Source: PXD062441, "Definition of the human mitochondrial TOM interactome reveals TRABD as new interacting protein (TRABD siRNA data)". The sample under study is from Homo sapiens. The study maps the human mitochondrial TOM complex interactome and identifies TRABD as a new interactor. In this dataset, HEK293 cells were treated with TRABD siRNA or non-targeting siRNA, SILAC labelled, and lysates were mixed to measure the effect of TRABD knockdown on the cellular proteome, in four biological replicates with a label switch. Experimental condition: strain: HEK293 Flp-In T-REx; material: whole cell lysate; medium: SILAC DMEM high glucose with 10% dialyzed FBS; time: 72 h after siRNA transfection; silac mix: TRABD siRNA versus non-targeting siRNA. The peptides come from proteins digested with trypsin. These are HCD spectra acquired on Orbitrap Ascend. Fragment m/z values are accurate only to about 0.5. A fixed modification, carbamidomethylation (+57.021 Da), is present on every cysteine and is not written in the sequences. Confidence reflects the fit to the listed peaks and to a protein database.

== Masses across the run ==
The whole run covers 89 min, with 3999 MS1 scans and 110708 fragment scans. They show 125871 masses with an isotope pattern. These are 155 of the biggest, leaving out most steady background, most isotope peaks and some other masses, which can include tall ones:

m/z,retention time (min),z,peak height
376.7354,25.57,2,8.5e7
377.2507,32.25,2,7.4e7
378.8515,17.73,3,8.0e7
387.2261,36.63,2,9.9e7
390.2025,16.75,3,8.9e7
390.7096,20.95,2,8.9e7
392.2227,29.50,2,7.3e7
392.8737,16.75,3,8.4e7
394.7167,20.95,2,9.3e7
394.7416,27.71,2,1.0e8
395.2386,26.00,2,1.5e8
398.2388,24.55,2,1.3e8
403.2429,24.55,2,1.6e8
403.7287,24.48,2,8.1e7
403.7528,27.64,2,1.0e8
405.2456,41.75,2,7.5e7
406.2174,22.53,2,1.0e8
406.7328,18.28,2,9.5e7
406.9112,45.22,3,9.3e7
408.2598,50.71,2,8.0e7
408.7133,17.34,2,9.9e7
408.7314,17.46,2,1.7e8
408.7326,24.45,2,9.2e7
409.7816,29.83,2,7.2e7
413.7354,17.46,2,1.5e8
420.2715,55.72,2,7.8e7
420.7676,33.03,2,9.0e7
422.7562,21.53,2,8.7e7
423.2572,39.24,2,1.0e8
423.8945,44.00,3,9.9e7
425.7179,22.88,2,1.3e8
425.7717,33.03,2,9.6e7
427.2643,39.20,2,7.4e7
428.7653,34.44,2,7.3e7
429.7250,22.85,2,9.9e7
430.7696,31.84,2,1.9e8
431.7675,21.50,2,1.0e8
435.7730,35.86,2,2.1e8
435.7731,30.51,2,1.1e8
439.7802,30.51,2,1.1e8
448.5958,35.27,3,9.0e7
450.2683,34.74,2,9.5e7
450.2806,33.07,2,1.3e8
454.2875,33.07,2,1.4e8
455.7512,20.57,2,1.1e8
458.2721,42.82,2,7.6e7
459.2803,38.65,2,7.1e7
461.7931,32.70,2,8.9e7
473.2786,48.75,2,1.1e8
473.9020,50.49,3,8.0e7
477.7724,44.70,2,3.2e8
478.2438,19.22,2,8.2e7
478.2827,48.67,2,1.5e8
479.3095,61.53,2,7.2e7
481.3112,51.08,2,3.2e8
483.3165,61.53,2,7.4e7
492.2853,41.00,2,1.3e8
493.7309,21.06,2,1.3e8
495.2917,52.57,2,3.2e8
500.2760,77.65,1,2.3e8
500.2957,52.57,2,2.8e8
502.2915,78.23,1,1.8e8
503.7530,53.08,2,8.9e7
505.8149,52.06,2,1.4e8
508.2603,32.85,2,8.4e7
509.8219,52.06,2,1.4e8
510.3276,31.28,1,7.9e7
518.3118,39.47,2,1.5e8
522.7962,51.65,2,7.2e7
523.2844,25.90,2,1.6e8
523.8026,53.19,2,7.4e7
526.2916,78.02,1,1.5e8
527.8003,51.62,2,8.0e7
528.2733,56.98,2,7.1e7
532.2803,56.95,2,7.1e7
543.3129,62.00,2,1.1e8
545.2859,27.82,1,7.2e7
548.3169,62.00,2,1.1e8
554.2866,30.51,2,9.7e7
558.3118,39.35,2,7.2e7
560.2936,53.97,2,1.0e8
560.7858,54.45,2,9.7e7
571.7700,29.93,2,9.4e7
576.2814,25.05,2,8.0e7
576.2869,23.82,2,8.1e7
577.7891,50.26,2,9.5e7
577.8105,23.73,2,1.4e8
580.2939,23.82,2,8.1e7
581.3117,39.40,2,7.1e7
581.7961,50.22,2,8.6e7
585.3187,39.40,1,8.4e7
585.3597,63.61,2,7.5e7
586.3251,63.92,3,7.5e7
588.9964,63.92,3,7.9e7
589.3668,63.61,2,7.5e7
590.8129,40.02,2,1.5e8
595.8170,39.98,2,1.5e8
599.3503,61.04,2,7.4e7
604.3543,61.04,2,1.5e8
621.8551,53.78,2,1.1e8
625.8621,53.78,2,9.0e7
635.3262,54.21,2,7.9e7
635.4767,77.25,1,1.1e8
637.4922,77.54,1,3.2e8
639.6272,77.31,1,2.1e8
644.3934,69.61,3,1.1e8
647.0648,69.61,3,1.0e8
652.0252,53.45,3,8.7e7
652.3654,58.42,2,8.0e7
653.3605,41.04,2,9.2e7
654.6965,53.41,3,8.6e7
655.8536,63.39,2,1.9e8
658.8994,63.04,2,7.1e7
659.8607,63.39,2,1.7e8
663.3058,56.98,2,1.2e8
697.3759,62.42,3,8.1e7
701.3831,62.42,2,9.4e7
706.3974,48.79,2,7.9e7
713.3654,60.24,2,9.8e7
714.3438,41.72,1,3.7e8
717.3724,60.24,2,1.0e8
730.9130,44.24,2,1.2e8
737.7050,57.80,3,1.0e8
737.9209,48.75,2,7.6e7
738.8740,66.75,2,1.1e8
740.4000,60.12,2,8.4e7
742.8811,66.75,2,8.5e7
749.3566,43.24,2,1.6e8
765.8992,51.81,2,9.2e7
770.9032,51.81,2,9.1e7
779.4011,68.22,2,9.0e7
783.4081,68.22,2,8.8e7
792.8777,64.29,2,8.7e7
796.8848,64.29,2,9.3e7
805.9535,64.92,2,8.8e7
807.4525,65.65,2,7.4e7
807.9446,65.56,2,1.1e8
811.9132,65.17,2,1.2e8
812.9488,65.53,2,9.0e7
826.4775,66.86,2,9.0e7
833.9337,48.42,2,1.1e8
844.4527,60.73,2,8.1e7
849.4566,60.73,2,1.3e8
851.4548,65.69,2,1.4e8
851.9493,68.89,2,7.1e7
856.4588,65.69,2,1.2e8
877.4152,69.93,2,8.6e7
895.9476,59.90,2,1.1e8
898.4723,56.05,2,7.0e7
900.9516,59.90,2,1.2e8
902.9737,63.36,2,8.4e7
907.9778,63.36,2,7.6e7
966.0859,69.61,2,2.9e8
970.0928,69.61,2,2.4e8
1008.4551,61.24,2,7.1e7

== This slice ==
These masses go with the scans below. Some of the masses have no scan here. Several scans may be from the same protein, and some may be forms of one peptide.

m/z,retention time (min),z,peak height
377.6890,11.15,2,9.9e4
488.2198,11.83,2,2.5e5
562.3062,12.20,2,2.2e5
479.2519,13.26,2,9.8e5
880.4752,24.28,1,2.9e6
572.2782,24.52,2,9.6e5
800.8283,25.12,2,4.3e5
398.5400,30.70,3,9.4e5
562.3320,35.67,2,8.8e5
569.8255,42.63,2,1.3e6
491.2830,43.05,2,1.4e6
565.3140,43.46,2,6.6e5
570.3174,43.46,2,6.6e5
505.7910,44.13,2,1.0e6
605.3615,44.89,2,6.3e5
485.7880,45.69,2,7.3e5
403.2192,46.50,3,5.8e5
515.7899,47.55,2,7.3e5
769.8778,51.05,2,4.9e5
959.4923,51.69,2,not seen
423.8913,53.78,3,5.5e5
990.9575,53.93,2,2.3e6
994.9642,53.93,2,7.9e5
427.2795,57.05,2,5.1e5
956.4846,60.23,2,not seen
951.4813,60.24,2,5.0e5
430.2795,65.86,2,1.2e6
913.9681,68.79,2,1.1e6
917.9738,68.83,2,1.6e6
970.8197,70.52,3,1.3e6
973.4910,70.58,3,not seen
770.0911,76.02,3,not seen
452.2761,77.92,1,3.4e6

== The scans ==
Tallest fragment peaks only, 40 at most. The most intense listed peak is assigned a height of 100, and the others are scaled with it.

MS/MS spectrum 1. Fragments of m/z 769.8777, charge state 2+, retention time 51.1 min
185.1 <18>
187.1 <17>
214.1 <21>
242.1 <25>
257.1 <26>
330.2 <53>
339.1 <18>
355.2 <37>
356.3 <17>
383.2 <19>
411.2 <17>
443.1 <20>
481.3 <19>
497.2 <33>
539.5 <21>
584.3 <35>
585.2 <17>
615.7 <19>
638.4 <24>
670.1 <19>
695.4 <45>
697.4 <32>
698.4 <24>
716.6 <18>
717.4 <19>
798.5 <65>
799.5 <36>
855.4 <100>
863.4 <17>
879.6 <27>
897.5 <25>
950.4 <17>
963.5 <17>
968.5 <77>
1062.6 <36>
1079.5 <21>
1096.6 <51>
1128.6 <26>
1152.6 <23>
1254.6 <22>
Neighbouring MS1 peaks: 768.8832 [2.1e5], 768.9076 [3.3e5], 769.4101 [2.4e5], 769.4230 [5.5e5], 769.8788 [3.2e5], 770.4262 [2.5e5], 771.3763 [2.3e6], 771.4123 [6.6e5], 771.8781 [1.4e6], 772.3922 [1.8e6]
Assignment: DDVIQICGPADGIR[Label:13C(6)15N(4)] (prob. 99%)
Protein: Alpha-globin transcription factor CP2 (TFCP2, Q12800)
Peak annotations: 185.1 (y1+); 355.2 (y3+); 638.4 (y6+); 695.4 (y7+); 855.4 (y8+); 968.5 (y9+); 1096.6 (y10+); 330.2 (b3+); 443.1 (b4+); 1079.5 (y10-NH3+)

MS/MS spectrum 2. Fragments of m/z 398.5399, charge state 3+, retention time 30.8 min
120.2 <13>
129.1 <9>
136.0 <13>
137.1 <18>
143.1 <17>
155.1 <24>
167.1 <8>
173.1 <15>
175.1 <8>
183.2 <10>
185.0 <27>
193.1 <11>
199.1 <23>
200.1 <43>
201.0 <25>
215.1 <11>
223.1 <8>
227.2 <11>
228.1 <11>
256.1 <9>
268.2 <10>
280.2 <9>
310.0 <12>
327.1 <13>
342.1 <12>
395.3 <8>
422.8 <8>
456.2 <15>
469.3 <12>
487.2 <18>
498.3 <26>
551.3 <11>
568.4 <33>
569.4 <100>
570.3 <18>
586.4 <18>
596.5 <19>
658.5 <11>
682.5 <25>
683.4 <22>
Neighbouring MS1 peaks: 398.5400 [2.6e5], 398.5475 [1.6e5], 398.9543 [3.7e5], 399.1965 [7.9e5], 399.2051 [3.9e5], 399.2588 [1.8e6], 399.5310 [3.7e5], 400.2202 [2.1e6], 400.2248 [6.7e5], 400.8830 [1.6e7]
Assignment: IGDHITECLK[Label:13C(6)15N(2)] (prob. 60%); anything else (prob. 40%)
Protein: Chromodomain-helicase-DNA-binding protein 1 (CHD1, O14646), if the peptide is right
Peak annotations: 155.1 (y1+); 268.2 (y2+); 658.5 (y5+); 137.1 (y1-H2O+); 143.1 (a2+)

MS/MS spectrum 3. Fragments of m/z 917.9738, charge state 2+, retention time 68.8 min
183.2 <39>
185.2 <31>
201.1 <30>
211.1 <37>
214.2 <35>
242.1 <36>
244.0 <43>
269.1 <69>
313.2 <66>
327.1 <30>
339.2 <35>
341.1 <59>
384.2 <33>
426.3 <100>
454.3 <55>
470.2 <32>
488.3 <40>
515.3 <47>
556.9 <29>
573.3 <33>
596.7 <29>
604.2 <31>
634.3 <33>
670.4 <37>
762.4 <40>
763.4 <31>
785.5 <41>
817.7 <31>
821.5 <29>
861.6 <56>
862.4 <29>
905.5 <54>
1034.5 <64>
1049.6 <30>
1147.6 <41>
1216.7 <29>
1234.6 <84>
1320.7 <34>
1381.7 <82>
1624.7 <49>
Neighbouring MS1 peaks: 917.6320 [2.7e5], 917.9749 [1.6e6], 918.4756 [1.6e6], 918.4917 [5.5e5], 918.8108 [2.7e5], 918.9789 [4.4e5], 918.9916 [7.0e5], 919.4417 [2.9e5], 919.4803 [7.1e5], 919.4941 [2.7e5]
Assignment: LPSGVFSLEFQDFVNK[Label:13C(6)15N(2)] (prob. 99%)
Protein: Dual specificity mitogen-activated protein kinase kinase 1 (MAP2K1, Q02750)
Peak annotations: 269.1 (y2+); 515.3 (y4+); 905.5 (y7+); 1034.5 (y8+); 1147.6 (y9+); 1234.6 (y10+); 1381.7 (y11+); 1624.7 (y14+); 861.6 (y15++); 211.1 (b2+); 454.3 (b5+); 1320.7 (b12+); 1216.7 (y10-H2O+); 670.4 (b7-H2O+); 183.2 (a2+); 327.1 (a4+); 426.3 (a5+); 573.3 (a6+); 1049.6 (a10+)

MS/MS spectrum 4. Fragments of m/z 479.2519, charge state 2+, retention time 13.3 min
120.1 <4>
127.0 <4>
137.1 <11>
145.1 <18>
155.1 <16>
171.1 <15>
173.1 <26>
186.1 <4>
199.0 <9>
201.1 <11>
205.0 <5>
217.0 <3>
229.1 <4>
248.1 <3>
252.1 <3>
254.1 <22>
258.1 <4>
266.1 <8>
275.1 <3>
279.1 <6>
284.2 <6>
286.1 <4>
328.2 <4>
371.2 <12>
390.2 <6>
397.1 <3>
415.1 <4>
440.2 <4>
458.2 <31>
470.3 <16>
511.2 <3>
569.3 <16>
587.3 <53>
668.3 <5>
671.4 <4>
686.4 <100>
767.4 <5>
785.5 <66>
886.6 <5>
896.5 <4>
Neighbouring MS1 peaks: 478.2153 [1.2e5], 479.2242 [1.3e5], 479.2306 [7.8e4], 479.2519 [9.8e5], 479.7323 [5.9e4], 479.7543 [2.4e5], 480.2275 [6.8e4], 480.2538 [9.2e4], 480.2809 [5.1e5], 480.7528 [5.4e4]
Assignment: ATVVESSEK[Label:13C(6)15N(2)] (prob. 99%)
Protein: 14-3-3 protein gamma (YWHAG, P61981)
Peak annotations: 284.2 (y2+); 371.2 (y3+); 458.2 (y4+); 587.3 (y5+); 686.4 (y6+); 785.5 (y7+); 886.6 (y8+); 173.1 (b2+); 137.1 (y1-H2O+); 266.1 (y2-H2O+); 440.2 (y4-H2O+); 668.3 (y6-H2O+); 767.4 (y7-H2O+); 254.1 (b3-H2O+); 145.1 (a2+); 155.1 (y1+ or b2-H2O+); 569.3 (b6-H2O+ or y5-H2O+); 470.3 (precursor-H2O++)

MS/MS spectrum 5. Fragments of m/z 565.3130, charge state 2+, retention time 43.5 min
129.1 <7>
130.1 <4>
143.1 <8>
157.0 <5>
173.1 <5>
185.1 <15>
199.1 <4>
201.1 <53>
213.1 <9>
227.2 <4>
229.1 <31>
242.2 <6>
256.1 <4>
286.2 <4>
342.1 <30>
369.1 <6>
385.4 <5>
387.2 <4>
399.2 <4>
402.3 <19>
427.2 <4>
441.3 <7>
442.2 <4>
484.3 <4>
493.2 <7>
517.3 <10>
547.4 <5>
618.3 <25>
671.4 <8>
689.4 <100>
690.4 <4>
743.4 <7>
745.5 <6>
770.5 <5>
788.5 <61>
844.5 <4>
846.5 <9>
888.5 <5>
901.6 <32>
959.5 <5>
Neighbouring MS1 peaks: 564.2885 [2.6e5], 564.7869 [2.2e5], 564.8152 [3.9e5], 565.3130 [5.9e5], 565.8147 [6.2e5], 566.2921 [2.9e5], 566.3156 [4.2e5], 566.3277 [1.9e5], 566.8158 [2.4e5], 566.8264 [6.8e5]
Assignment: DILVATDVAGR (prob. 99%)
Protein: Probable ATP-dependent RNA helicase DDX23 (DDX23, Q9BUQ8)
Peak annotations: 402.3 (y4+); 517.3 (y5+); 618.3 (y6+); 689.4 (y7+); 788.5 (y8+); 901.6 (y9+); 229.1 (b2+); 342.1 (b3+); 441.3 (b4+); 157.0 (y1-H2O+); 286.2 (y3-NH3+); 671.4 (y7-H2O+); 770.5 (y8-H2O+); 201.1 (a2+); 690.4 (y7+ isotope)

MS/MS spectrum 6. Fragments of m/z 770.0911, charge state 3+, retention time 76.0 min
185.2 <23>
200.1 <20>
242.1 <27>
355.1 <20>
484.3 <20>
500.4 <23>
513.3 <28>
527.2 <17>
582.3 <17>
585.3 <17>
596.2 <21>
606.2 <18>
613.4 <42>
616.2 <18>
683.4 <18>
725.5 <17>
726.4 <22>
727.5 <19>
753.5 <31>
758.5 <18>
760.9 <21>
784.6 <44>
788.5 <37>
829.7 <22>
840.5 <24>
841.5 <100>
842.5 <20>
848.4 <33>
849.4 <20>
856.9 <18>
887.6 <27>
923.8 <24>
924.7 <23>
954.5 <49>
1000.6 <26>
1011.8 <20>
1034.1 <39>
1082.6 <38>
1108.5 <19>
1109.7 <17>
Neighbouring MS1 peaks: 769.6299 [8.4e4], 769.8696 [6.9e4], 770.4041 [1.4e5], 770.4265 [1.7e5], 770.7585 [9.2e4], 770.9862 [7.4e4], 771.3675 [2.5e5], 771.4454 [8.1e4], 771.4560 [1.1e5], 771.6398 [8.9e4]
Assignment: QANWLSVSNIIQLGGTIIGSAR[Label:13C(6)15N(4)] (prob. 99%)
Protein: ATP-dependent 6-phosphofructokinase, liver type (PFKL, P17858)
Peak annotations: 185.2 (y1+); 513.3 (y5+); 784.6 (y8+); 841.5 (y9+); 954.5 (y10+); 1082.6 (y11+); 848.4 (y17++); 200.1 (b2+); 500.4 (b4+); 613.4 (b5+); 1000.6 (b9+); 683.4 (b6-NH3+); 725.5 (b13-H2O++); 585.3 (a5+); 842.5 (y9+ isotope)

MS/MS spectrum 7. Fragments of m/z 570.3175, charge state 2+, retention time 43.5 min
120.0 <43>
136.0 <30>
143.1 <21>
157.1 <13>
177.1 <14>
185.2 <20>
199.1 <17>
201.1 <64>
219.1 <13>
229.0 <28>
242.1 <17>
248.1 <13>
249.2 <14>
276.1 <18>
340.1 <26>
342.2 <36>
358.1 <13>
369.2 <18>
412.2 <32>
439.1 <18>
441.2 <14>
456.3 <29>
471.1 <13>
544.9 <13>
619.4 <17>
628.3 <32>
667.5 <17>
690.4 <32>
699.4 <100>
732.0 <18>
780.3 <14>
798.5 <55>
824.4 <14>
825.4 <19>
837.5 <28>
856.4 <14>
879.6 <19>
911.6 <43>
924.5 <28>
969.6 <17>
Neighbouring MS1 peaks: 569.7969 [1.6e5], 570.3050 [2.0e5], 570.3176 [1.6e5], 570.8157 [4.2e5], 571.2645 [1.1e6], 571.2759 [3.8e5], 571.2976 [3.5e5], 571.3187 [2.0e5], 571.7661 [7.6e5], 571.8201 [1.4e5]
Relative to scan 5, the neutral mass is about 10.01 Da heavier. Shared peaks include that scan's b2+, b3+ and b4+. Shifted by that mass: scan 5's y4+ to 412.2, y6+ to 628.3, y7+ to 699.4, y8+ to 798.5, y9+ to 911.6.
Assignment: DILVATDVAGR[Label:13C(6)15N(4)] (prob. 99%)
Protein: Probable ATP-dependent RNA helicase DDX23 (DDX23, Q9BUQ8)
Peak annotations: 185.2 (y1+); 242.1 (y2+); 412.2 (y4+); 628.3 (y6+); 699.4 (y7+); 798.5 (y8+); 911.6 (y9+); 456.3 (y9++); 229.0 (b2+); 342.2 (b3+); 441.2 (b4+); 201.1 (a2+)

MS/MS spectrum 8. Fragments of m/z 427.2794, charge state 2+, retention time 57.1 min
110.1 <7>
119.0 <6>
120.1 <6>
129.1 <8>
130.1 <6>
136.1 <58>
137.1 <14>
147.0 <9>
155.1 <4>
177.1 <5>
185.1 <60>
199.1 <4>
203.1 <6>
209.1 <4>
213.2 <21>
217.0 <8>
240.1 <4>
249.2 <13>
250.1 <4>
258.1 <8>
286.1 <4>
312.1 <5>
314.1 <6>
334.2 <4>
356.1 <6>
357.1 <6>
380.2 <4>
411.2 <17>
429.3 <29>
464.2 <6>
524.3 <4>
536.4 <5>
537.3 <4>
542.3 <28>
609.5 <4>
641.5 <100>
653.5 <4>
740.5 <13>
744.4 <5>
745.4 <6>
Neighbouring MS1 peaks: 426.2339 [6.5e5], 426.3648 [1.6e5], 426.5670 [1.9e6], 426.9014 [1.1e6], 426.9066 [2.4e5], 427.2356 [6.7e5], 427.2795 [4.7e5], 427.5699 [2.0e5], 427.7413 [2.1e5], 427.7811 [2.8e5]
Assignment: LVVLPFR[Label:13C(6)15N(4)] (prob. 99%)
Protein: Cleavage and polyadenylation specificity factor subunit 1 (CPSF1, Q10570)
Peak annotations: 429.3 (y3+); 542.3 (y4+); 641.5 (y5+); 740.5 (y6+); 213.2 (b2+); 411.2 (y3-H2O+); 185.1 (y1+ or a2+)

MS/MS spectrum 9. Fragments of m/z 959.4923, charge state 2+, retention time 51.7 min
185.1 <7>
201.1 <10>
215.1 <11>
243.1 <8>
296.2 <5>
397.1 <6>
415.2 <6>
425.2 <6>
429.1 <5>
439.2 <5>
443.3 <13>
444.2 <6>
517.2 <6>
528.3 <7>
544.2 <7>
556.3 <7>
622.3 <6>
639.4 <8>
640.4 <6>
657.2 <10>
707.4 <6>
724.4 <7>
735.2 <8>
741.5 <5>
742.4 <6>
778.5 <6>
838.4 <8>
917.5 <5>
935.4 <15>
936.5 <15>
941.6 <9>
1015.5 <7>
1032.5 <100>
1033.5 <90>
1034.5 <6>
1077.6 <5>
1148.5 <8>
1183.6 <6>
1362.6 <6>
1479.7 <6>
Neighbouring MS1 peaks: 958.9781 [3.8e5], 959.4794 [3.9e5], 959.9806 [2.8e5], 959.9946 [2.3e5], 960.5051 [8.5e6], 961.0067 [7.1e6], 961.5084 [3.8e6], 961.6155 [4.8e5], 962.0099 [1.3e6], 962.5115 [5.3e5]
Assignment: TNVLGHLQQGGAPTPFDR[Label:13C(6)15N(4)] (prob. 70%); anything else (prob. 30%)
Protein: ATP-dependent 6-phosphofructokinase, liver type (PFKL, P17858), if the peptide is right
Peak annotations: 185.1 (y1+); 544.2 (y4+); 742.4 (y6+); 528.3 (y10++); 1183.6 (y11+); 622.3 (b6+); 735.2 (b7+); 429.1 (y3-H2O+); 724.4 (y6-H2O+); 707.4 (a7+); 1077.6 (a11+); 1148.5 (a12+)

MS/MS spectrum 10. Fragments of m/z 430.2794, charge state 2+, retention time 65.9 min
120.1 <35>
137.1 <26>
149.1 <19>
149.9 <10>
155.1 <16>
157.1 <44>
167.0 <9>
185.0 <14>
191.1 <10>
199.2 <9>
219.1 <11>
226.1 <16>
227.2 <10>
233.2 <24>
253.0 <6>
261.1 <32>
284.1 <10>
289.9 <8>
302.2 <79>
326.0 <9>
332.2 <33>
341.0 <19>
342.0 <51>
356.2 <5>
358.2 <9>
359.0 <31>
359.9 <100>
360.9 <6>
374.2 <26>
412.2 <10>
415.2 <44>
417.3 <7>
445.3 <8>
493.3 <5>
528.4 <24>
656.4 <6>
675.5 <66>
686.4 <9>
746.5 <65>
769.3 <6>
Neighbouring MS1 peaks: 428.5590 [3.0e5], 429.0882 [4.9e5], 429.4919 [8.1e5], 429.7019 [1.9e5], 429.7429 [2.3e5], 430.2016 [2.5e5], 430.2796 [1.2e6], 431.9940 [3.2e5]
Assignment: LAFLLFK[Label:13C(6)15N(2)] (prob. 99%)
Protein: Large ribosomal subunit protein mL38 (MRPL38, Q96DV4)
Peak annotations: 155.1 (y1+); 302.2 (y2+); 415.2 (y3+); 528.4 (y4+); 675.5 (y5+); 746.5 (y6+); 374.2 (y6++); 185.0 (b2+); 332.2 (b3+); 445.3 (b4+); 137.1 (y1-H2O+); 284.1 (y2-H2O+); 167.0 (b2-H2O+); 157.1 (a2+); 417.3 (a4+); 120.1 (imm. F)

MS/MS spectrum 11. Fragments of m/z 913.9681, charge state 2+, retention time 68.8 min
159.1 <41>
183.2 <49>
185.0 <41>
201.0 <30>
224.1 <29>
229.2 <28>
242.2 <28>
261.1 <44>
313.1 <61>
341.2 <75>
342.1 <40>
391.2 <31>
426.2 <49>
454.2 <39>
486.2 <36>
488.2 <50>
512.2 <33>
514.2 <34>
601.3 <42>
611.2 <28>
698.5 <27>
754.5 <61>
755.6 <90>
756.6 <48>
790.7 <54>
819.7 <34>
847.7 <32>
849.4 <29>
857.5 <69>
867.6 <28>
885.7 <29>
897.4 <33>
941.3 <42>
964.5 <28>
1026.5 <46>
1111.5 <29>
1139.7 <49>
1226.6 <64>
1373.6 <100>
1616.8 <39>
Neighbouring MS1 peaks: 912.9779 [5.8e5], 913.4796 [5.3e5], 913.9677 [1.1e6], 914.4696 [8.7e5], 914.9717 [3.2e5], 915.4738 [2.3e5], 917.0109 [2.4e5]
Relative to scan 3, the neutral mass is about 8.01 Da lighter. The peaks in common include scan 3's b5+. Moved by the same mass: that scan's y2+ to 261.1, y7+ to 897.4, y8+ to 1026.5, y9+ to 1139.7, y10+ to 1226.6.
Assignment: LPSGVFSLEFQDFVNK (prob. 99%)
Protein: Dual specificity mitogen-activated protein kinase kinase 1 (MAP2K1, Q02750)
Peak annotations: 261.1 (y2+); 897.4 (y7+); 1026.5 (y8+); 514.2 (y8++); 1139.7 (y9+); 1226.6 (y10+); 1373.6 (y11+); 1616.8 (y14+); 857.5 (y15++); 454.2 (b5+); 601.3 (b6+); 183.2 (a2+)

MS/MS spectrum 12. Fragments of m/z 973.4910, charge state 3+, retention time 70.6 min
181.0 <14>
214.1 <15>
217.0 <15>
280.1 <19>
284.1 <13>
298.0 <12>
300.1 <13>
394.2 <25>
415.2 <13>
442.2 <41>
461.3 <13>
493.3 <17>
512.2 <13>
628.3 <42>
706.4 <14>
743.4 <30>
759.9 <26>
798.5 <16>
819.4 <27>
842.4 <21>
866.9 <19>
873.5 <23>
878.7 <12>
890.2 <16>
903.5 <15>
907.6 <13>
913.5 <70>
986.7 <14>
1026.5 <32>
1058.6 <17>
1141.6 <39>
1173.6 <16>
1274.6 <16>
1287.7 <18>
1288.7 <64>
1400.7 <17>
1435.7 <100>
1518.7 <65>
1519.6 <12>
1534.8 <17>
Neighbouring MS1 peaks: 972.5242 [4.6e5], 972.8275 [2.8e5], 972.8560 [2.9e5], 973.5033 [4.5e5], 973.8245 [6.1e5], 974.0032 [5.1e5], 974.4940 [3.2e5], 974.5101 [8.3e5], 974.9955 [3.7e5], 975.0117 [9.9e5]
Assignment: DGIEPGHIPGTVNIPFTDFLSQEGLEK[Label:13C(6)15N(2)] (prob. 90%)
Protein: 3-mercaptopyruvate sulfurtransferase (MPST, P25325)
Peak annotations: 284.1 (y2+); 798.5 (y7+); 1058.6 (y9+); 1274.6 (y11+); 1518.7 (y13+); 759.9 (y13++); 878.7 (y24+++); 415.2 (b4+); 512.2 (b5+); 706.4 (b7+); 819.4 (b8+); 1287.7 (b13+); 1400.7 (b14+); 873.5 (y15++ or b17++); 1173.6 (y10+ or b12+); 1519.6 (y13+ isotope)

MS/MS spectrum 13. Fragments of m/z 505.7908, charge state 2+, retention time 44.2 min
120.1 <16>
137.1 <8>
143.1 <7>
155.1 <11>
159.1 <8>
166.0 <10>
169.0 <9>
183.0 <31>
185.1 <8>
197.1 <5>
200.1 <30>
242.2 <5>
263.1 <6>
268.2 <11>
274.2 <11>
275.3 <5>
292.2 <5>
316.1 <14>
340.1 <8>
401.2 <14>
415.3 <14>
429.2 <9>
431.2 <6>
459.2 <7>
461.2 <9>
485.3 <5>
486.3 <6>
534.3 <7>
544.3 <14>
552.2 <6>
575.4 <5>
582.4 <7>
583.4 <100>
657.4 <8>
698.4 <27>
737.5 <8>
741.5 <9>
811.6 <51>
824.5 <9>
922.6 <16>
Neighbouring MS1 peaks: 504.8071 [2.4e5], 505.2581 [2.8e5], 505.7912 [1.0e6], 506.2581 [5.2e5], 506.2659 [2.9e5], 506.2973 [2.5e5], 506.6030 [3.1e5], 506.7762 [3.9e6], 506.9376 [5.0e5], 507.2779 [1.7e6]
Assignment: AQLDPAFIK[Label:13C(6)15N(2)] (prob. 99%)
Protein: 3-mercaptopyruvate sulfurtransferase (MPST, P25325)
Peak annotations: 155.1 (y1+); 268.2 (y2+); 415.3 (y3+); 486.3 (y4+); 583.4 (y5+); 292.2 (y5++); 698.4 (y6+); 811.6 (y7+); 200.1 (b2+); 137.1 (y1-H2O+); 922.6 (y8-NH3+); 183.0 (b2-NH3+); 120.1 (imm. F)

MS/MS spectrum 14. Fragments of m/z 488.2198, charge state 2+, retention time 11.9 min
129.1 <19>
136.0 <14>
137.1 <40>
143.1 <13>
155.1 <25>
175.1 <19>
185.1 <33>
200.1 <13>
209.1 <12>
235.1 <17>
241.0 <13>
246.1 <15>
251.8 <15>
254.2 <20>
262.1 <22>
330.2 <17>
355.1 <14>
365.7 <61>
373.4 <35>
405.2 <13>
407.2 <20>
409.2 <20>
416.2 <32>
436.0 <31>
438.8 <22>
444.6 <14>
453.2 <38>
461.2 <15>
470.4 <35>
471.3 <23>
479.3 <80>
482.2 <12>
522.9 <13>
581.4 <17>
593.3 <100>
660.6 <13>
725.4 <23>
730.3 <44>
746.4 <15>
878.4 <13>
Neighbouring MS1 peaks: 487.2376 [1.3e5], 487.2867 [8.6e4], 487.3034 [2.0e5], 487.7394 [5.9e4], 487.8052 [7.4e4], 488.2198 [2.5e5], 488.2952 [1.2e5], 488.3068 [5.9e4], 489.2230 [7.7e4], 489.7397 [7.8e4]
Assignment: SGTHNMYR[Label:13C(6)15N(4)] (prob. 99%)
Protein: Large ribosomal subunit protein eL20 (RPL18A, Q02543)
Peak annotations: 185.1 (y1+); 593.3 (y4+); 730.3 (y5+); 365.7 (y5++); 416.2 (y6++); 444.6 (y7++); 246.1 (b3+); 330.2 (y2-H2O+); 461.2 (y3-H2O+); 136.0 (imm. Y)

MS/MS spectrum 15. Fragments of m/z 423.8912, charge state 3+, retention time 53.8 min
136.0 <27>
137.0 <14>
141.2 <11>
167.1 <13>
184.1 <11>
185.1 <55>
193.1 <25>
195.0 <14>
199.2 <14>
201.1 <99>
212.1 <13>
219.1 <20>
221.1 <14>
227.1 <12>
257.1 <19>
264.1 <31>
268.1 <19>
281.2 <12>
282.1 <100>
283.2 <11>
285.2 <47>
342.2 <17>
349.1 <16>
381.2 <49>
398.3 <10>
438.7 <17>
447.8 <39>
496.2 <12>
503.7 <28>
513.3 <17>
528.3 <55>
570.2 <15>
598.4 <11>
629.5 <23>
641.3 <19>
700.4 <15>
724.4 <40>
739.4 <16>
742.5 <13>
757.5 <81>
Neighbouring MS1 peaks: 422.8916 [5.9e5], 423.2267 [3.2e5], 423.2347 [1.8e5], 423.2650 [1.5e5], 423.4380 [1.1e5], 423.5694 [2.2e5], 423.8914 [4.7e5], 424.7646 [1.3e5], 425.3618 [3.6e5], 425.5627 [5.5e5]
Assignment: DLFHGATFVPR[Label:13C(6)15N(4)] (prob. 99%)
Protein: Large ribosomal subunit protein mL38 (MRPL38, Q96DV4)
Peak annotations: 185.1 (y1+); 282.1 (y2+); 381.2 (y3+); 528.3 (y4+); 629.5 (y5+); 700.4 (y6+); 757.5 (y7+); 447.8 (y8++); 513.3 (b4+); 257.1 (b4++); 570.2 (b5+); 641.3 (b6+); 742.5 (b7+); 167.1 (y1-H2O+); 264.1 (y2-H2O+); 739.4 (y7-H2O+); 201.1 (a2+)

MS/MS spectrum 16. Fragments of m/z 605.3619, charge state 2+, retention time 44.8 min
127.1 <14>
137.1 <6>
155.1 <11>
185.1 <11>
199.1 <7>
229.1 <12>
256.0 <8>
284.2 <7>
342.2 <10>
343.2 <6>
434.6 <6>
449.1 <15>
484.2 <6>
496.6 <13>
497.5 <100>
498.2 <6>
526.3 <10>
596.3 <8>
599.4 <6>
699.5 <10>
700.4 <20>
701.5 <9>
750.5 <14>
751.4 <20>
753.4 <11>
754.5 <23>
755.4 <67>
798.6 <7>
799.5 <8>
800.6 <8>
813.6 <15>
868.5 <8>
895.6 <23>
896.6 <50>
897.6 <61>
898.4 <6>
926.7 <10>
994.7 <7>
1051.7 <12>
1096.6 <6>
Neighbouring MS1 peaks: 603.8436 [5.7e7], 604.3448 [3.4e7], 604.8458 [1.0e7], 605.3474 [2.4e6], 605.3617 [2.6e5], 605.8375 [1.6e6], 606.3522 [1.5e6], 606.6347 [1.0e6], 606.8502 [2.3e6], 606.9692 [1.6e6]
Assignment: LAVLITNSNVR[Label:13C(6)15N(4)] (prob. 90%)
Protein: Galactokinase (GALK1, P51570)
Peak annotations: 599.4 (y5+); 700.4 (y6+); 813.6 (y7+); 1096.6 (y10+); 185.1 (y1+ or b2+); 926.7 (y8+ or b9+); 596.3 (precursor-H2O++); 701.5 (y6+ isotope)

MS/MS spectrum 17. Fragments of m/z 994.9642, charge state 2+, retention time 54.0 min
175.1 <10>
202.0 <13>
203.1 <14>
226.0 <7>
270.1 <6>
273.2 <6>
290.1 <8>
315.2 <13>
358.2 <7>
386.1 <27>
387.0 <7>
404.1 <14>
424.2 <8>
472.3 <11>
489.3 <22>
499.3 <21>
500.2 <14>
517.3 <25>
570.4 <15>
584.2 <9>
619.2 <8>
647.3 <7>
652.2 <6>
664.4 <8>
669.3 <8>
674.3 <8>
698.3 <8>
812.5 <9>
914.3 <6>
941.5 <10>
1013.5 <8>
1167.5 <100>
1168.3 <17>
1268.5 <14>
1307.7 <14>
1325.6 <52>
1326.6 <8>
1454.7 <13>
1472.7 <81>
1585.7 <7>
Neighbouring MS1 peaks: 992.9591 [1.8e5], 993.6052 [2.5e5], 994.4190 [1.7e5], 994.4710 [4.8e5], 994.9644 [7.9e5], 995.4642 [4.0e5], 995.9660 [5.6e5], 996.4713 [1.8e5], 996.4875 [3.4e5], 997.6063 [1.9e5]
Assignment: MASNIFGTPEENQASWAK[Label:13C(6)15N(2)] (prob. 99%)
Protein: Jupiter microtubule associated homolog 1 (JPT1, Q9UK76)
Peak annotations: 226.0 (y2+); 499.3 (y4+); 570.4 (y5+); 698.3 (y6+); 812.5 (y7+); 941.5 (y8+); 1167.5 (y10+); 584.2 (y10++); 1268.5 (y11+); 1325.6 (y12+); 1472.7 (y13+); 1585.7 (y14+); 203.1 (b2+); 290.1 (b3+); 404.1 (b4+); 517.3 (b5+); 664.4 (b6+); 1307.7 (y12-H2O+); 1454.7 (y13-H2O+); 273.2 (b3-NH3+); 386.1 (b4-H2O+); 647.3 (b6-NH3+); 175.1 (a2+); 489.3 (a5+); 1326.6 (y12+ isotope)

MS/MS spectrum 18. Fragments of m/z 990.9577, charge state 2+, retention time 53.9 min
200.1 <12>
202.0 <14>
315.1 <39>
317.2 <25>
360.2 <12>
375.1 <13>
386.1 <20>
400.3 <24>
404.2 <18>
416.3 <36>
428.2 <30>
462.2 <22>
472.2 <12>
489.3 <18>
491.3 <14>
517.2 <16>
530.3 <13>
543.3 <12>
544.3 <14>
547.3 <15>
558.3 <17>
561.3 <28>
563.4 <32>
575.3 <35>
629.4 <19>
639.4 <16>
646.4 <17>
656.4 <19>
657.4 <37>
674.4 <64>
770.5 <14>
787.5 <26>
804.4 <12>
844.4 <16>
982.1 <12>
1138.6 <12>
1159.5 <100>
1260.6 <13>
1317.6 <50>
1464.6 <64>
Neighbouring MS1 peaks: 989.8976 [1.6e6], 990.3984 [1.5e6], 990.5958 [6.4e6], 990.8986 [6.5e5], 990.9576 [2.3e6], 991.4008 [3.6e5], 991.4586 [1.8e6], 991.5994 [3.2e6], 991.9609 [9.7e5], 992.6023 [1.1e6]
Against scan 17, the neutral mass is about 8.01 Da lighter. Recurring here: that scan's b5+. Moved by the same mass: that scan's y4+ to 491.3, y10+ to 1159.5, y11+ to 1260.6, y12+ to 1317.6, y13+ to 1464.6.
Assignment: MASNIFGTPEENQASWAK (prob. 90%)
Protein: Jupiter microtubule associated homolog 1 (JPT1, Q9UK76)
Peak annotations: 491.3 (y4+); 1159.5 (y10+); 1260.6 (y11+); 1317.6 (y12+); 1464.6 (y13+); 517.2 (b5+); 200.1 (y2-H2O+); 544.3 (y5-H2O+); 386.1 (b4-H2O+); 646.4 (b6-H2O+); 489.3 (a5+); 404.2 (b4+ or y3+); 804.4 (y7+ or b8-H2O+); 982.1 (precursor-H2O++)

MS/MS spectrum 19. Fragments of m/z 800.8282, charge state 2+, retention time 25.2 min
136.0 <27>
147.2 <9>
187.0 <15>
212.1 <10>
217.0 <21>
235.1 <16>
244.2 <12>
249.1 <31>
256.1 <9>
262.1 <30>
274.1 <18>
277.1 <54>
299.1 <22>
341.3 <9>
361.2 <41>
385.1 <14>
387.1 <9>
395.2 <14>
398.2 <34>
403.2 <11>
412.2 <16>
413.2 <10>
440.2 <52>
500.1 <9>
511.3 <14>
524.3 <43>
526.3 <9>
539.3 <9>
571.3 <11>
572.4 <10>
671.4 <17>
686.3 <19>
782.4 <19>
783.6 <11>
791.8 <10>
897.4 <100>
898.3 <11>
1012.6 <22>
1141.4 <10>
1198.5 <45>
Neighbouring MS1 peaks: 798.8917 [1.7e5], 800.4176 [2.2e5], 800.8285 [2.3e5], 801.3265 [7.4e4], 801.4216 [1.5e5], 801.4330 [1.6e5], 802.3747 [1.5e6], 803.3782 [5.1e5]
Assignment: TDGEGEDPECLGEGK[Label:13C(6)15N(2)] (prob. 99%)
Protein: Immunity-related GTPase family Q protein (IRGQ, Q8WZA9)
Peak annotations: 212.1 (y2+); 341.3 (y3+); 398.2 (y4+); 511.3 (y5+); 671.4 (y6+); 897.4 (y8+); 1012.6 (y9+); 1141.4 (y10+); 1198.5 (y11+); 217.0 (b2+); 274.1 (b3+); 403.2 (b4+); 782.4 (y7-H2O+); 440.2 (y8-H2O++); 256.1 (b3-H2O+); 385.1 (b4-H2O+); 686.3 (b7-H2O+); 571.3 (y10++ or b6-H2O+); 791.8 (precursor-H2O++); 783.6 (y7-H2O+ isotope); 898.3 (y8+ isotope)

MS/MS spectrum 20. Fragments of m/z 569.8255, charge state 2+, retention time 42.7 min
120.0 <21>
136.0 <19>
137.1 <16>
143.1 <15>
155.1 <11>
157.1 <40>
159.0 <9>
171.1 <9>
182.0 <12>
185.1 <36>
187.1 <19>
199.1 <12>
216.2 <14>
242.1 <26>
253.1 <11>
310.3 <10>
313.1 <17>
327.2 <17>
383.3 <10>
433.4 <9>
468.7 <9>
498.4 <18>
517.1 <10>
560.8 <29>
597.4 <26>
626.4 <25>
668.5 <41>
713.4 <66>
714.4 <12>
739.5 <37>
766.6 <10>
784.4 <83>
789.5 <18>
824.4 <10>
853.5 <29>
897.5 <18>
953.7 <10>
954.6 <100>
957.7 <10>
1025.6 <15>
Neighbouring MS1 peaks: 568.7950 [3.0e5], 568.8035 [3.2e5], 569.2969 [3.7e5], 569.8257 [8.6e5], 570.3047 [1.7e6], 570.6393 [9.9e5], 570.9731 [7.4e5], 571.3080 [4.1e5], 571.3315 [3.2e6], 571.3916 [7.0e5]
Assignment: ALGLASGELAAR[Label:13C(6)15N(4)] (prob. 99%)
Protein: Immunity-related GTPase family Q protein (IRGQ, Q8WZA9)
Peak annotations: 327.2 (y3+); 626.4 (y6+); 713.4 (y7+); 784.4 (y8+); 897.5 (y9+); 954.6 (y10+); 242.1 (b3+); 310.3 (y3-NH3+); 157.1 (a2+); 185.1 (y1+ or b2+); 560.8 (precursor-H2O++); 714.4 (y7+ isotope)

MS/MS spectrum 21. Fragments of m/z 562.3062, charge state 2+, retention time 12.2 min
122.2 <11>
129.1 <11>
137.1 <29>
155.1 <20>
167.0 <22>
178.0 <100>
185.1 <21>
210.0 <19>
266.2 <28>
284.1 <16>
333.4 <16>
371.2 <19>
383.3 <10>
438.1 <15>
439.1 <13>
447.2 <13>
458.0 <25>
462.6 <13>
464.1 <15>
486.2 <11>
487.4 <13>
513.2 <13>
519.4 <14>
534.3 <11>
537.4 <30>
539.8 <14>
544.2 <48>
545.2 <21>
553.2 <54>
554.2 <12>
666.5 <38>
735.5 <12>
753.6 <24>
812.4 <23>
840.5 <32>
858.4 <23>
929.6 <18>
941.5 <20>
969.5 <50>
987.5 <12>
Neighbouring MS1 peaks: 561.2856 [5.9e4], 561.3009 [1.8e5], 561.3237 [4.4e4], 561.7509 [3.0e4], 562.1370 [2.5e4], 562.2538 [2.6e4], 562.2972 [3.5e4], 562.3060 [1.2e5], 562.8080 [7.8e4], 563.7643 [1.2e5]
Compared with scan 4, the neutral mass is about 166.11 Da heavier. Recurring here: scan 4's y2+, y3+ and y4+.
Assignment: R[Label:13C(6)15N(4)]ATVVESSEK[Label:13C(6)15N(2)] (prob. 99%)
Protein: 14-3-3 protein gamma (YWHAG, P61981)
Peak annotations: 155.1 (y1+); 284.1 (y2+); 371.2 (y3+); 458.0 (y4+); 438.1 (b4+); 537.4 (b5+); 666.5 (b6+); 753.6 (b7+); 840.5 (b8+); 969.5 (b9+); 137.1 (y1-H2O+); 266.2 (y2-H2O+); 519.4 (b5-H2O+); 735.5 (b7-H2O+); 210.0 (a2+); 553.2 (precursor-H2O++)

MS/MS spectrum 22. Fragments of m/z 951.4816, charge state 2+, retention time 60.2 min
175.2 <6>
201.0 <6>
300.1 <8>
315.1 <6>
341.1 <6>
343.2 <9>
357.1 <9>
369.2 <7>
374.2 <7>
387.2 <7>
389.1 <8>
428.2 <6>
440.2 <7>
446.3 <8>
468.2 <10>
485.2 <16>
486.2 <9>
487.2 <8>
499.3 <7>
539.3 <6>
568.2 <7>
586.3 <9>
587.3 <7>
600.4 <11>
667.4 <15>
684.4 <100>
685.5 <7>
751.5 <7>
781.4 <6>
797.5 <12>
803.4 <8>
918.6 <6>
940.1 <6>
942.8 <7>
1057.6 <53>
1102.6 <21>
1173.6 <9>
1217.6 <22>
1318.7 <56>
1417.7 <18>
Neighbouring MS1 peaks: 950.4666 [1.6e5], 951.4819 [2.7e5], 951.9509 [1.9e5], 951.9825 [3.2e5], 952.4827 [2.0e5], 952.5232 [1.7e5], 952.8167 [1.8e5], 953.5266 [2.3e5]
Assignment: VAEGQVTCPYLPPFPAR (prob. 99%)
Protein: Large ribosomal subunit protein mL38 (MRPL38, Q96DV4)
Peak annotations: 175.2 (y1+); 343.2 (y3+); 684.4 (y6+); 797.5 (y7+); 1057.6 (y9+); 1217.6 (y10+); 1318.7 (y11+); 1417.7 (y12+); 300.1 (b3+); 357.1 (b4+); 485.2 (b5+); 468.2 (b5-NH3+); 667.4 (y6-NH3+ or b7-H2O+)

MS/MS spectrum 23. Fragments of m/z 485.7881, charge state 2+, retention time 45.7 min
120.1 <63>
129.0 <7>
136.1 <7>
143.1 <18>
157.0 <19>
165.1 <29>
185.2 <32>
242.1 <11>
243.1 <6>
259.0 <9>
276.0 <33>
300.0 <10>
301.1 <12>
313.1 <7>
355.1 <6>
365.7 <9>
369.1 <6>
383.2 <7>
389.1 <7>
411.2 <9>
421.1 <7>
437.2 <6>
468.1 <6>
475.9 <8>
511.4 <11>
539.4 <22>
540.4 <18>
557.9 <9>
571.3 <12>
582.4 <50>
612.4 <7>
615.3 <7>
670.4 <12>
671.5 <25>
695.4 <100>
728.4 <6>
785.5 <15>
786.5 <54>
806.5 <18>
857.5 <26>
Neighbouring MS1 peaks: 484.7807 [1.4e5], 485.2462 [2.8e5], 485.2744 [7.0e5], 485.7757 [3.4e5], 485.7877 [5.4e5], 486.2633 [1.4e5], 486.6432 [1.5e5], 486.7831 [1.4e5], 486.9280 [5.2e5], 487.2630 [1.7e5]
Assignment: FQIAQVVR[Label:13C(6)15N(4)] (prob. 99%)
Protein: 7-methylguanosine phosphate-specific 5'-nucleotidase (NT5C3B, Q969T7)
Peak annotations: 185.2 (y1+); 383.2 (y3+); 511.4 (y4+); 582.4 (y5+); 695.4 (y6+); 276.0 (b2+); 786.5 (b7+); 806.5 (y7-NH3+); 259.0 (b2-NH3+); 571.3 (b5-NH3+); 670.4 (b6-NH3+)

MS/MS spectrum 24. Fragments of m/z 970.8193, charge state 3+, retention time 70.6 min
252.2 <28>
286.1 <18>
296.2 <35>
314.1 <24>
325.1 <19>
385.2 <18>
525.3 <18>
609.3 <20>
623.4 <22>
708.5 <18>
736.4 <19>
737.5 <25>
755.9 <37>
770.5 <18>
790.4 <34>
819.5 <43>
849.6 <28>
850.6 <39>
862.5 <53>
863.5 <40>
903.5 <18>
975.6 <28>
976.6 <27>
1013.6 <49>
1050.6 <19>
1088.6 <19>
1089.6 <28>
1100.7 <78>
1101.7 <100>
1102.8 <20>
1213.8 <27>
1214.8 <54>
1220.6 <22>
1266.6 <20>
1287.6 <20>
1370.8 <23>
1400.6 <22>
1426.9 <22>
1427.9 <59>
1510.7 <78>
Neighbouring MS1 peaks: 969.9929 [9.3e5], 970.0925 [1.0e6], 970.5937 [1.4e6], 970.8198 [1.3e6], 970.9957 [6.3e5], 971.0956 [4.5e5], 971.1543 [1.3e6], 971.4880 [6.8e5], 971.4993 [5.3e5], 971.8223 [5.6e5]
Against scan 12, the neutral mass is about 8.02 Da lighter. The peaks in common include that scan's b8+, b13+ and b14+. Moved by the same mass, divided by the ion's charge: scan 12's y7+ to 790.4, y9+ to 1050.6, y11+ to 1266.6, y13+ to 1510.7, y13++ to 755.9.
Assignment: DGIEPGHIPGTVNIPFTDFLSQEGLEK (prob. 90%)
Protein: 3-mercaptopyruvate sulfurtransferase (MPST, P25325)
Peak annotations: 790.4 (y7+); 903.5 (y8+); 1050.6 (y9+); 1266.6 (y11+); 1510.7 (y13+); 755.9 (y13++); 286.1 (b3+); 819.5 (b8+); 1287.6 (b13+); 1400.6 (b14+)

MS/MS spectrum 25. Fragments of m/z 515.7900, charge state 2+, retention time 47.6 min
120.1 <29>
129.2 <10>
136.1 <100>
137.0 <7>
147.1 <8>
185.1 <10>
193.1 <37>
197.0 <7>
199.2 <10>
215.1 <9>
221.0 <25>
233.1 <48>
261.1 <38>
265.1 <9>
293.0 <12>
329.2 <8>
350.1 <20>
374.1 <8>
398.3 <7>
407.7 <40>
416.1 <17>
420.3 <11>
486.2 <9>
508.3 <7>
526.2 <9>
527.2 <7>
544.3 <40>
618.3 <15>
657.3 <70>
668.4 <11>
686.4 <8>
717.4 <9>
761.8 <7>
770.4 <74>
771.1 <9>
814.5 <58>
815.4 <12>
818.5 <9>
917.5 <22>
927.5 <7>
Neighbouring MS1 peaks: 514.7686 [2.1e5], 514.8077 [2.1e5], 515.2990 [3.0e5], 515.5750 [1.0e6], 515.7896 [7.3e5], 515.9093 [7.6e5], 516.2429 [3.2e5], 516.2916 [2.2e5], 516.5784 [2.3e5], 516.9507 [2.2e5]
Assignment: LFIIQACR[Label:13C(6)15N(4)] (prob. 95%); IFIIQACR[Label:13C(6)15N(4)] (prob. 5%)
Leucine and isoleucine cannot be told apart here.
Protein: Caspase-3 (CASP3, P42574) (or a close relative)
Peak annotations for the first candidate: 185.1 (y1+); 416.1 (y3+); 544.3 (y4+); 657.3 (y5+); 329.2 (y5++); 770.4 (y6+); 917.5 (y7+); 261.1 (b2+); 374.1 (b3+); 686.4 (b6+); 398.3 (y3-H2O+); 526.2 (y4-H2O+); 668.4 (b6-H2O+); 233.1 (a2+); 120.1 (imm. F)

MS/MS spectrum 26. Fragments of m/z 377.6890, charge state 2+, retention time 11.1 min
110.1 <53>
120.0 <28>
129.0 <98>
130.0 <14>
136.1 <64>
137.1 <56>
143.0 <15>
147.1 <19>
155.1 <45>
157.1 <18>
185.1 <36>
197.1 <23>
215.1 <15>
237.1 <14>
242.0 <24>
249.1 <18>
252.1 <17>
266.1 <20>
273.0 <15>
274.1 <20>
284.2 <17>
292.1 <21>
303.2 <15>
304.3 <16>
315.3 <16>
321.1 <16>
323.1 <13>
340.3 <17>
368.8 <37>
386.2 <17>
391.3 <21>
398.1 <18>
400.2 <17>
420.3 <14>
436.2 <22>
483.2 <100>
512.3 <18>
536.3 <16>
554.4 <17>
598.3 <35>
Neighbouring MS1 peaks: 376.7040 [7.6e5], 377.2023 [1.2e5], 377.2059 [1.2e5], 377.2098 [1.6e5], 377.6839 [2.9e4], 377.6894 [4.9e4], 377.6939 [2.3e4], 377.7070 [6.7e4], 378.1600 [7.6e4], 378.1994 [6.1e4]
Assignment: GVDPNSR[Label:13C(6)15N(4)] (prob. 99%)
Protein: Jupiter microtubule associated homolog 1 (JPT1, Q9UK76)
Peak annotations: 185.1 (y1+); 386.2 (y3+); 483.2 (y4+); 598.3 (y5+); 157.1 (b2+); 129.0 (a2+); 368.8 (precursor-H2O++)

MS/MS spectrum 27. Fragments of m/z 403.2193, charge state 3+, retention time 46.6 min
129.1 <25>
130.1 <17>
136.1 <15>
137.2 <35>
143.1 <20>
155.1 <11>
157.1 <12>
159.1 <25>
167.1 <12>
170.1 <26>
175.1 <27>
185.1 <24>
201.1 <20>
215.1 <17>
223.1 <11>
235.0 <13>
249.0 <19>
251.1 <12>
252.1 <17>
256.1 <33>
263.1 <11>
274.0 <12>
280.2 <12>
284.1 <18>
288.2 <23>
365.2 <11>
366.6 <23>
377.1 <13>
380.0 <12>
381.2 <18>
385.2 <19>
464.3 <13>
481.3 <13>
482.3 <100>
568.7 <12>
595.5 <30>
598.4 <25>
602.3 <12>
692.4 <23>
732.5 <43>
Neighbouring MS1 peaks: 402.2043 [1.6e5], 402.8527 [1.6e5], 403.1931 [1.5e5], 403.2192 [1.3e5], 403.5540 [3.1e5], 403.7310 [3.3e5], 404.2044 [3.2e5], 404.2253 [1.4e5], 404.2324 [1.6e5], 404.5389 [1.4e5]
Assignment: AGAFEHLPSLR[Label:13C(6)15N(4)] (prob. 99%)
Protein: Trophoblast glycoprotein (TPBG, Q13641)
Peak annotations: 185.1 (y1+); 385.2 (y3+); 482.3 (y4+); 595.5 (y5+); 732.5 (y6+); 366.6 (y6++); 568.7 (y10++); 129.1 (b2+); 167.1 (y1-H2O+); 280.2 (y2-H2O+); 464.3 (y4-H2O+)

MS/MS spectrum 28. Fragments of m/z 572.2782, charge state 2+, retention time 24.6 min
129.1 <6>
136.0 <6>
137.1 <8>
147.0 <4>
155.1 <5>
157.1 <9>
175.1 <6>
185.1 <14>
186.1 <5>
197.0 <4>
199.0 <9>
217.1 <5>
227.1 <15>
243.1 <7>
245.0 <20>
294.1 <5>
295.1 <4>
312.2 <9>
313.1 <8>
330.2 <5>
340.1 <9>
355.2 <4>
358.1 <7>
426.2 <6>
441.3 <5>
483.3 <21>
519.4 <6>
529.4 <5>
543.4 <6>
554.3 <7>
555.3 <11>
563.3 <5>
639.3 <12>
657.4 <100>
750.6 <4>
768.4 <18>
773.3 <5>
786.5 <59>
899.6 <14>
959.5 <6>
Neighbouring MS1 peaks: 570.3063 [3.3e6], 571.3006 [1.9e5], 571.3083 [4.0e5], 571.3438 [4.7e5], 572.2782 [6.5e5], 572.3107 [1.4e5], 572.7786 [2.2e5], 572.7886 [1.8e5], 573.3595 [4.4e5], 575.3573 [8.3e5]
Assignment: EDLESSGLQR[Label:13C(6)15N(4)] (prob. 99%)
Protein: Jupiter microtubule associated homolog 1 (JPT1, Q9UK76)
Peak annotations: 185.1 (y1+); 426.2 (y3+); 483.3 (y4+); 657.4 (y6+); 786.5 (y7+); 899.6 (y8+); 245.0 (b2+); 358.1 (b3+); 959.5 (b9+); 639.3 (y6-H2O+); 768.4 (y7-H2O+); 227.1 (b2-H2O+); 340.1 (b3-H2O+); 217.1 (a2+); 330.2 (a3+); 563.3 (precursor-H2O++)

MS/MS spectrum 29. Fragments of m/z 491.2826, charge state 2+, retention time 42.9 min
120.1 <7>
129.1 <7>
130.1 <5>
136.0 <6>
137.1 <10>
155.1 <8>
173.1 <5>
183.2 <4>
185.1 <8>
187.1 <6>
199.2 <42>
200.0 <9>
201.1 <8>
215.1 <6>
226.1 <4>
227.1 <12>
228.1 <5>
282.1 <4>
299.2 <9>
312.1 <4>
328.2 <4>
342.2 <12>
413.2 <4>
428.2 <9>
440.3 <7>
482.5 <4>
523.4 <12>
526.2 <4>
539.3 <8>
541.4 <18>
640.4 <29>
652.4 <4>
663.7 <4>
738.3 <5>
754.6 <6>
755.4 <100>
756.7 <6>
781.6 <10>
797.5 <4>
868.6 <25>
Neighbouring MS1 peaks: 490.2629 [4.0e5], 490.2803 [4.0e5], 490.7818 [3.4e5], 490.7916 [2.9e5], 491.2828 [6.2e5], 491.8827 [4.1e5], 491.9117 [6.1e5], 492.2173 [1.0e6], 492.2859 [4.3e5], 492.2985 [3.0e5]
Assignment: LIDVLENR[Label:13C(6)15N(4)] (prob. 99%)
Protein: Probable ATP-dependent RNA helicase DDX23 (DDX23, Q9BUQ8)
Peak annotations: 185.1 (y1+); 299.2 (y2+); 428.2 (y3+); 541.4 (y4+); 640.4 (y5+); 755.4 (y6+); 868.6 (y7+); 227.1 (b2+); 342.2 (b3+); 797.5 (b7+); 282.1 (y2-NH3+); 738.3 (y6-NH3+); 199.2 (a2+); 413.2 (a4+); 482.5 (precursor-H2O++)

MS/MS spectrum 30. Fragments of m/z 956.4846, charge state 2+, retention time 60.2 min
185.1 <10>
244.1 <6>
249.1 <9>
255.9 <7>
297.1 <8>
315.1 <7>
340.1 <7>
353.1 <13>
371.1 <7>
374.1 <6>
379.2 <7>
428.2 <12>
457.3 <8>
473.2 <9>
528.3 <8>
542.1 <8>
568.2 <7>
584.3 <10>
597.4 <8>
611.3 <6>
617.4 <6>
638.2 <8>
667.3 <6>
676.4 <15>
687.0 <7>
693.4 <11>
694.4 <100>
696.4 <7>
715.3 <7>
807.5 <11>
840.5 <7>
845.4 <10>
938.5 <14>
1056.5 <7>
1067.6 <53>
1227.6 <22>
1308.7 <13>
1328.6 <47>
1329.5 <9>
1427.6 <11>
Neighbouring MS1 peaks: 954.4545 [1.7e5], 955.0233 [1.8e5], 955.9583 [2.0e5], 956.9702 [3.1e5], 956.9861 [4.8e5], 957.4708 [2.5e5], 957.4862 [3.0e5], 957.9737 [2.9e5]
Relative to scan 22, the neutral mass is about 10.01 Da heavier. Shifted by that mass: that scan's y1+ to 185.1, y3+ to 353.1, y6+ to 694.4, y7+ to 807.5, y9+ to 1067.6.
Assignment: VAEGQVTCPYLPPFPAR[Label:13C(6)15N(4)] (prob. 99%)
Protein: Large ribosomal subunit protein mL38 (MRPL38, Q96DV4)
Peak annotations: 185.1 (y1+); 353.1 (y3+); 597.4 (y5+); 694.4 (y6+); 807.5 (y7+); 1067.6 (y9+); 1227.6 (y10+); 1328.6 (y11+); 1427.6 (y12+); 584.3 (b6+); 845.4 (b8+); 676.4 (y6-H2O+); 340.1 (b4-NH3+); 667.3 (b7-H2O+); 457.3 (a5+); 1329.5 (y11+ isotope)

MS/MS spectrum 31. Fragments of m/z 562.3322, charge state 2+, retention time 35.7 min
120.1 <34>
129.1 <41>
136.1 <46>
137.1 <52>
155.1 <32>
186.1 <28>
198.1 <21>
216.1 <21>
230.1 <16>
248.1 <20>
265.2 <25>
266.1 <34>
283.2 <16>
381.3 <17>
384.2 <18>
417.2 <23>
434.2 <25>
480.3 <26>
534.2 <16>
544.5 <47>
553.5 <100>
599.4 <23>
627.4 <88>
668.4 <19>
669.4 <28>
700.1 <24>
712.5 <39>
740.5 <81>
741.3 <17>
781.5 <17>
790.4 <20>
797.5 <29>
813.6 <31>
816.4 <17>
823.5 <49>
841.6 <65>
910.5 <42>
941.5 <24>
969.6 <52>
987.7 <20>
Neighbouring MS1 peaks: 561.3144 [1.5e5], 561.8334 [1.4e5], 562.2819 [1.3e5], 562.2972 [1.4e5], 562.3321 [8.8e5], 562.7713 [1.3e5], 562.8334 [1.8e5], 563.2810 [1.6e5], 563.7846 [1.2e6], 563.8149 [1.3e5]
Assignment: R[Label:13C(6)15N(4)]LEAFLTQK[Label:13C(6)15N(2)] (prob. 99%)
Protein: Dual specificity mitogen-activated protein kinase kinase 1 (MAP2K1, Q02750) (or a close relative)
Peak annotations: 155.1 (y1+); 283.2 (y2+); 384.2 (y3+); 480.3 (b4+); 627.4 (b5+); 740.5 (b6+); 841.6 (b7+); 969.6 (b8+); 137.1 (y1-H2O+); 265.2 (y2-H2O+); 823.5 (b7-H2O+); 381.3 (a3+); 599.4 (a5+); 553.5 (precursor-H2O++); 120.1 (imm. F); 741.3 (b6+ isotope)

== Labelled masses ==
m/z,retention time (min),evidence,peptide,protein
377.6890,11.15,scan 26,GVDPNSR[Label:13C(6)15N(4)],JPT1
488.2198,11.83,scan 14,SGTHNMYR[Label:13C(6)15N(4)],RPL18A
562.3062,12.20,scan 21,R[Label:13C(6)15N(4)]ATVVESSEK[Label:13C(6)15N(2)],YWHAG
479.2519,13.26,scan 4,ATVVESSEK[Label:13C(6)15N(2)],YWHAG
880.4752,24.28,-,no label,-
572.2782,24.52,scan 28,EDLESSGLQR[Label:13C(6)15N(4)],JPT1
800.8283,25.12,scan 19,TDGEGEDPECLGEGK[Label:13C(6)15N(2)],IRGQ
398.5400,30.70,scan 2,IGDHITECLK[Label:13C(6)15N(2)] (uncertain),"CHD1, if the peptide is right"
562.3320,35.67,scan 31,R[Label:13C(6)15N(4)]LEAFLTQK[Label:13C(6)15N(2)],MAP2K1 (or a close relative)
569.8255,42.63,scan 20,ALGLASGELAAR[Label:13C(6)15N(4)],IRGQ
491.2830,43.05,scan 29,LIDVLENR[Label:13C(6)15N(4)],DDX23
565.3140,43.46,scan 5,DILVATDVAGR,DDX23
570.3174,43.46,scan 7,DILVATDVAGR[Label:13C(6)15N(4)],DDX23
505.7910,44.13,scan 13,AQLDPAFIK[Label:13C(6)15N(2)],MPST
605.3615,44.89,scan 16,LAVLITNSNVR[Label:13C(6)15N(4)],GALK1
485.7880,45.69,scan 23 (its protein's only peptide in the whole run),FQIAQVVR[Label:13C(6)15N(4)],NT5C3B (rests on one peptide)
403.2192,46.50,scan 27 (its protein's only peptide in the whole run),AGAFEHLPSLR[Label:13C(6)15N(4)],TPBG (rests on one peptide)
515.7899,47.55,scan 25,LFIIQACR[Label:13C(6)15N(4)],CASP3 (or a close relative)
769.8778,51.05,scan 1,DDVIQICGPADGIR[Label:13C(6)15N(4)],TFCP2
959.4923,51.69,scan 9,TNVLGHLQQGGAPTPFDR[Label:13C(6)15N(4)] (uncertain),"PFKL, if the peptide is right"
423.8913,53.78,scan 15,DLFHGATFVPR[Label:13C(6)15N(4)],MRPL38
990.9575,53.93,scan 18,MASNIFGTPEENQASWAK,JPT1
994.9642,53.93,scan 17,MASNIFGTPEENQASWAK[Label:13C(6)15N(2)],JPT1
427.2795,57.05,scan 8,LVVLPFR[Label:13C(6)15N(4)],CPSF1
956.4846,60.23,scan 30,VAEGQVTCPYLPPFPAR[Label:13C(6)15N(4)],MRPL38
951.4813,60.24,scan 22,VAEGQVTCPYLPPFPAR,MRPL38
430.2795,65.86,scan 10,LAFLLFK[Label:13C(6)15N(2)],MRPL38
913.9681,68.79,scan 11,LPSGVFSLEFQDFVNK,MAP2K1
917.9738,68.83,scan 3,LPSGVFSLEFQDFVNK[Label:13C(6)15N(2)],MAP2K1
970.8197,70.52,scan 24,DGIEPGHIPGTVNIPFTDFLSQEGLEK,MPST
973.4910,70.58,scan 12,DGIEPGHIPGTVNIPFTDFLSQEGLEK[Label:13C(6)15N(2)],MPST
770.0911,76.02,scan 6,QANWLSVSNIIQLGGTIIGSAR[Label:13C(6)15N(4)],PFKL
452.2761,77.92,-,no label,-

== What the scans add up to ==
- Scans 3, 11 and 31: 2 peptides of Dual specificity mitogen-activated protein kinase kinase 1 (MAP2K1, Q02750). These scans cover residues 49-57 and 325-340 of its 393 residues. 1 of the peptides could also come from a close relative.
- Scans 4 and 21: 2 peptides of 14-3-3 protein gamma (YWHAG, P61981). These scans cover residues 143-152 of its 247 residues.
- Scans 5, 7 and 29: 2 peptides of Probable ATP-dependent RNA helicase DDX23 (DDX23, Q9BUQ8). These scans cover residues 529-536 and 716-726 of its 820 residues.
- Scans 10, 15, 22 and 30: 3 peptides of Large ribosomal subunit protein mL38 (MRPL38, Q96DV4). These scans cover residues 160-170, 245-261 and 268-274 of its 380 residues.
- Scans 12, 13 and 24: 2 peptides of 3-mercaptopyruvate sulfurtransferase (MPST, P25325). These scans cover residues 156-164 and 198-224 of its 297 residues.
- Scans 17, 18, 26 and 28: 3 peptides of Jupiter microtubule associated homolog 1 (JPT1, Q9UK76). These scans cover residues 9-15, 47-64 and 75-84 of its 154 residues.
- Scans 19 and 20: 2 peptides of Immunity-related GTPase family Q protein (IRGQ, Q8WZA9). These scans cover residues 331-345 and 533-544 of its 623 residues.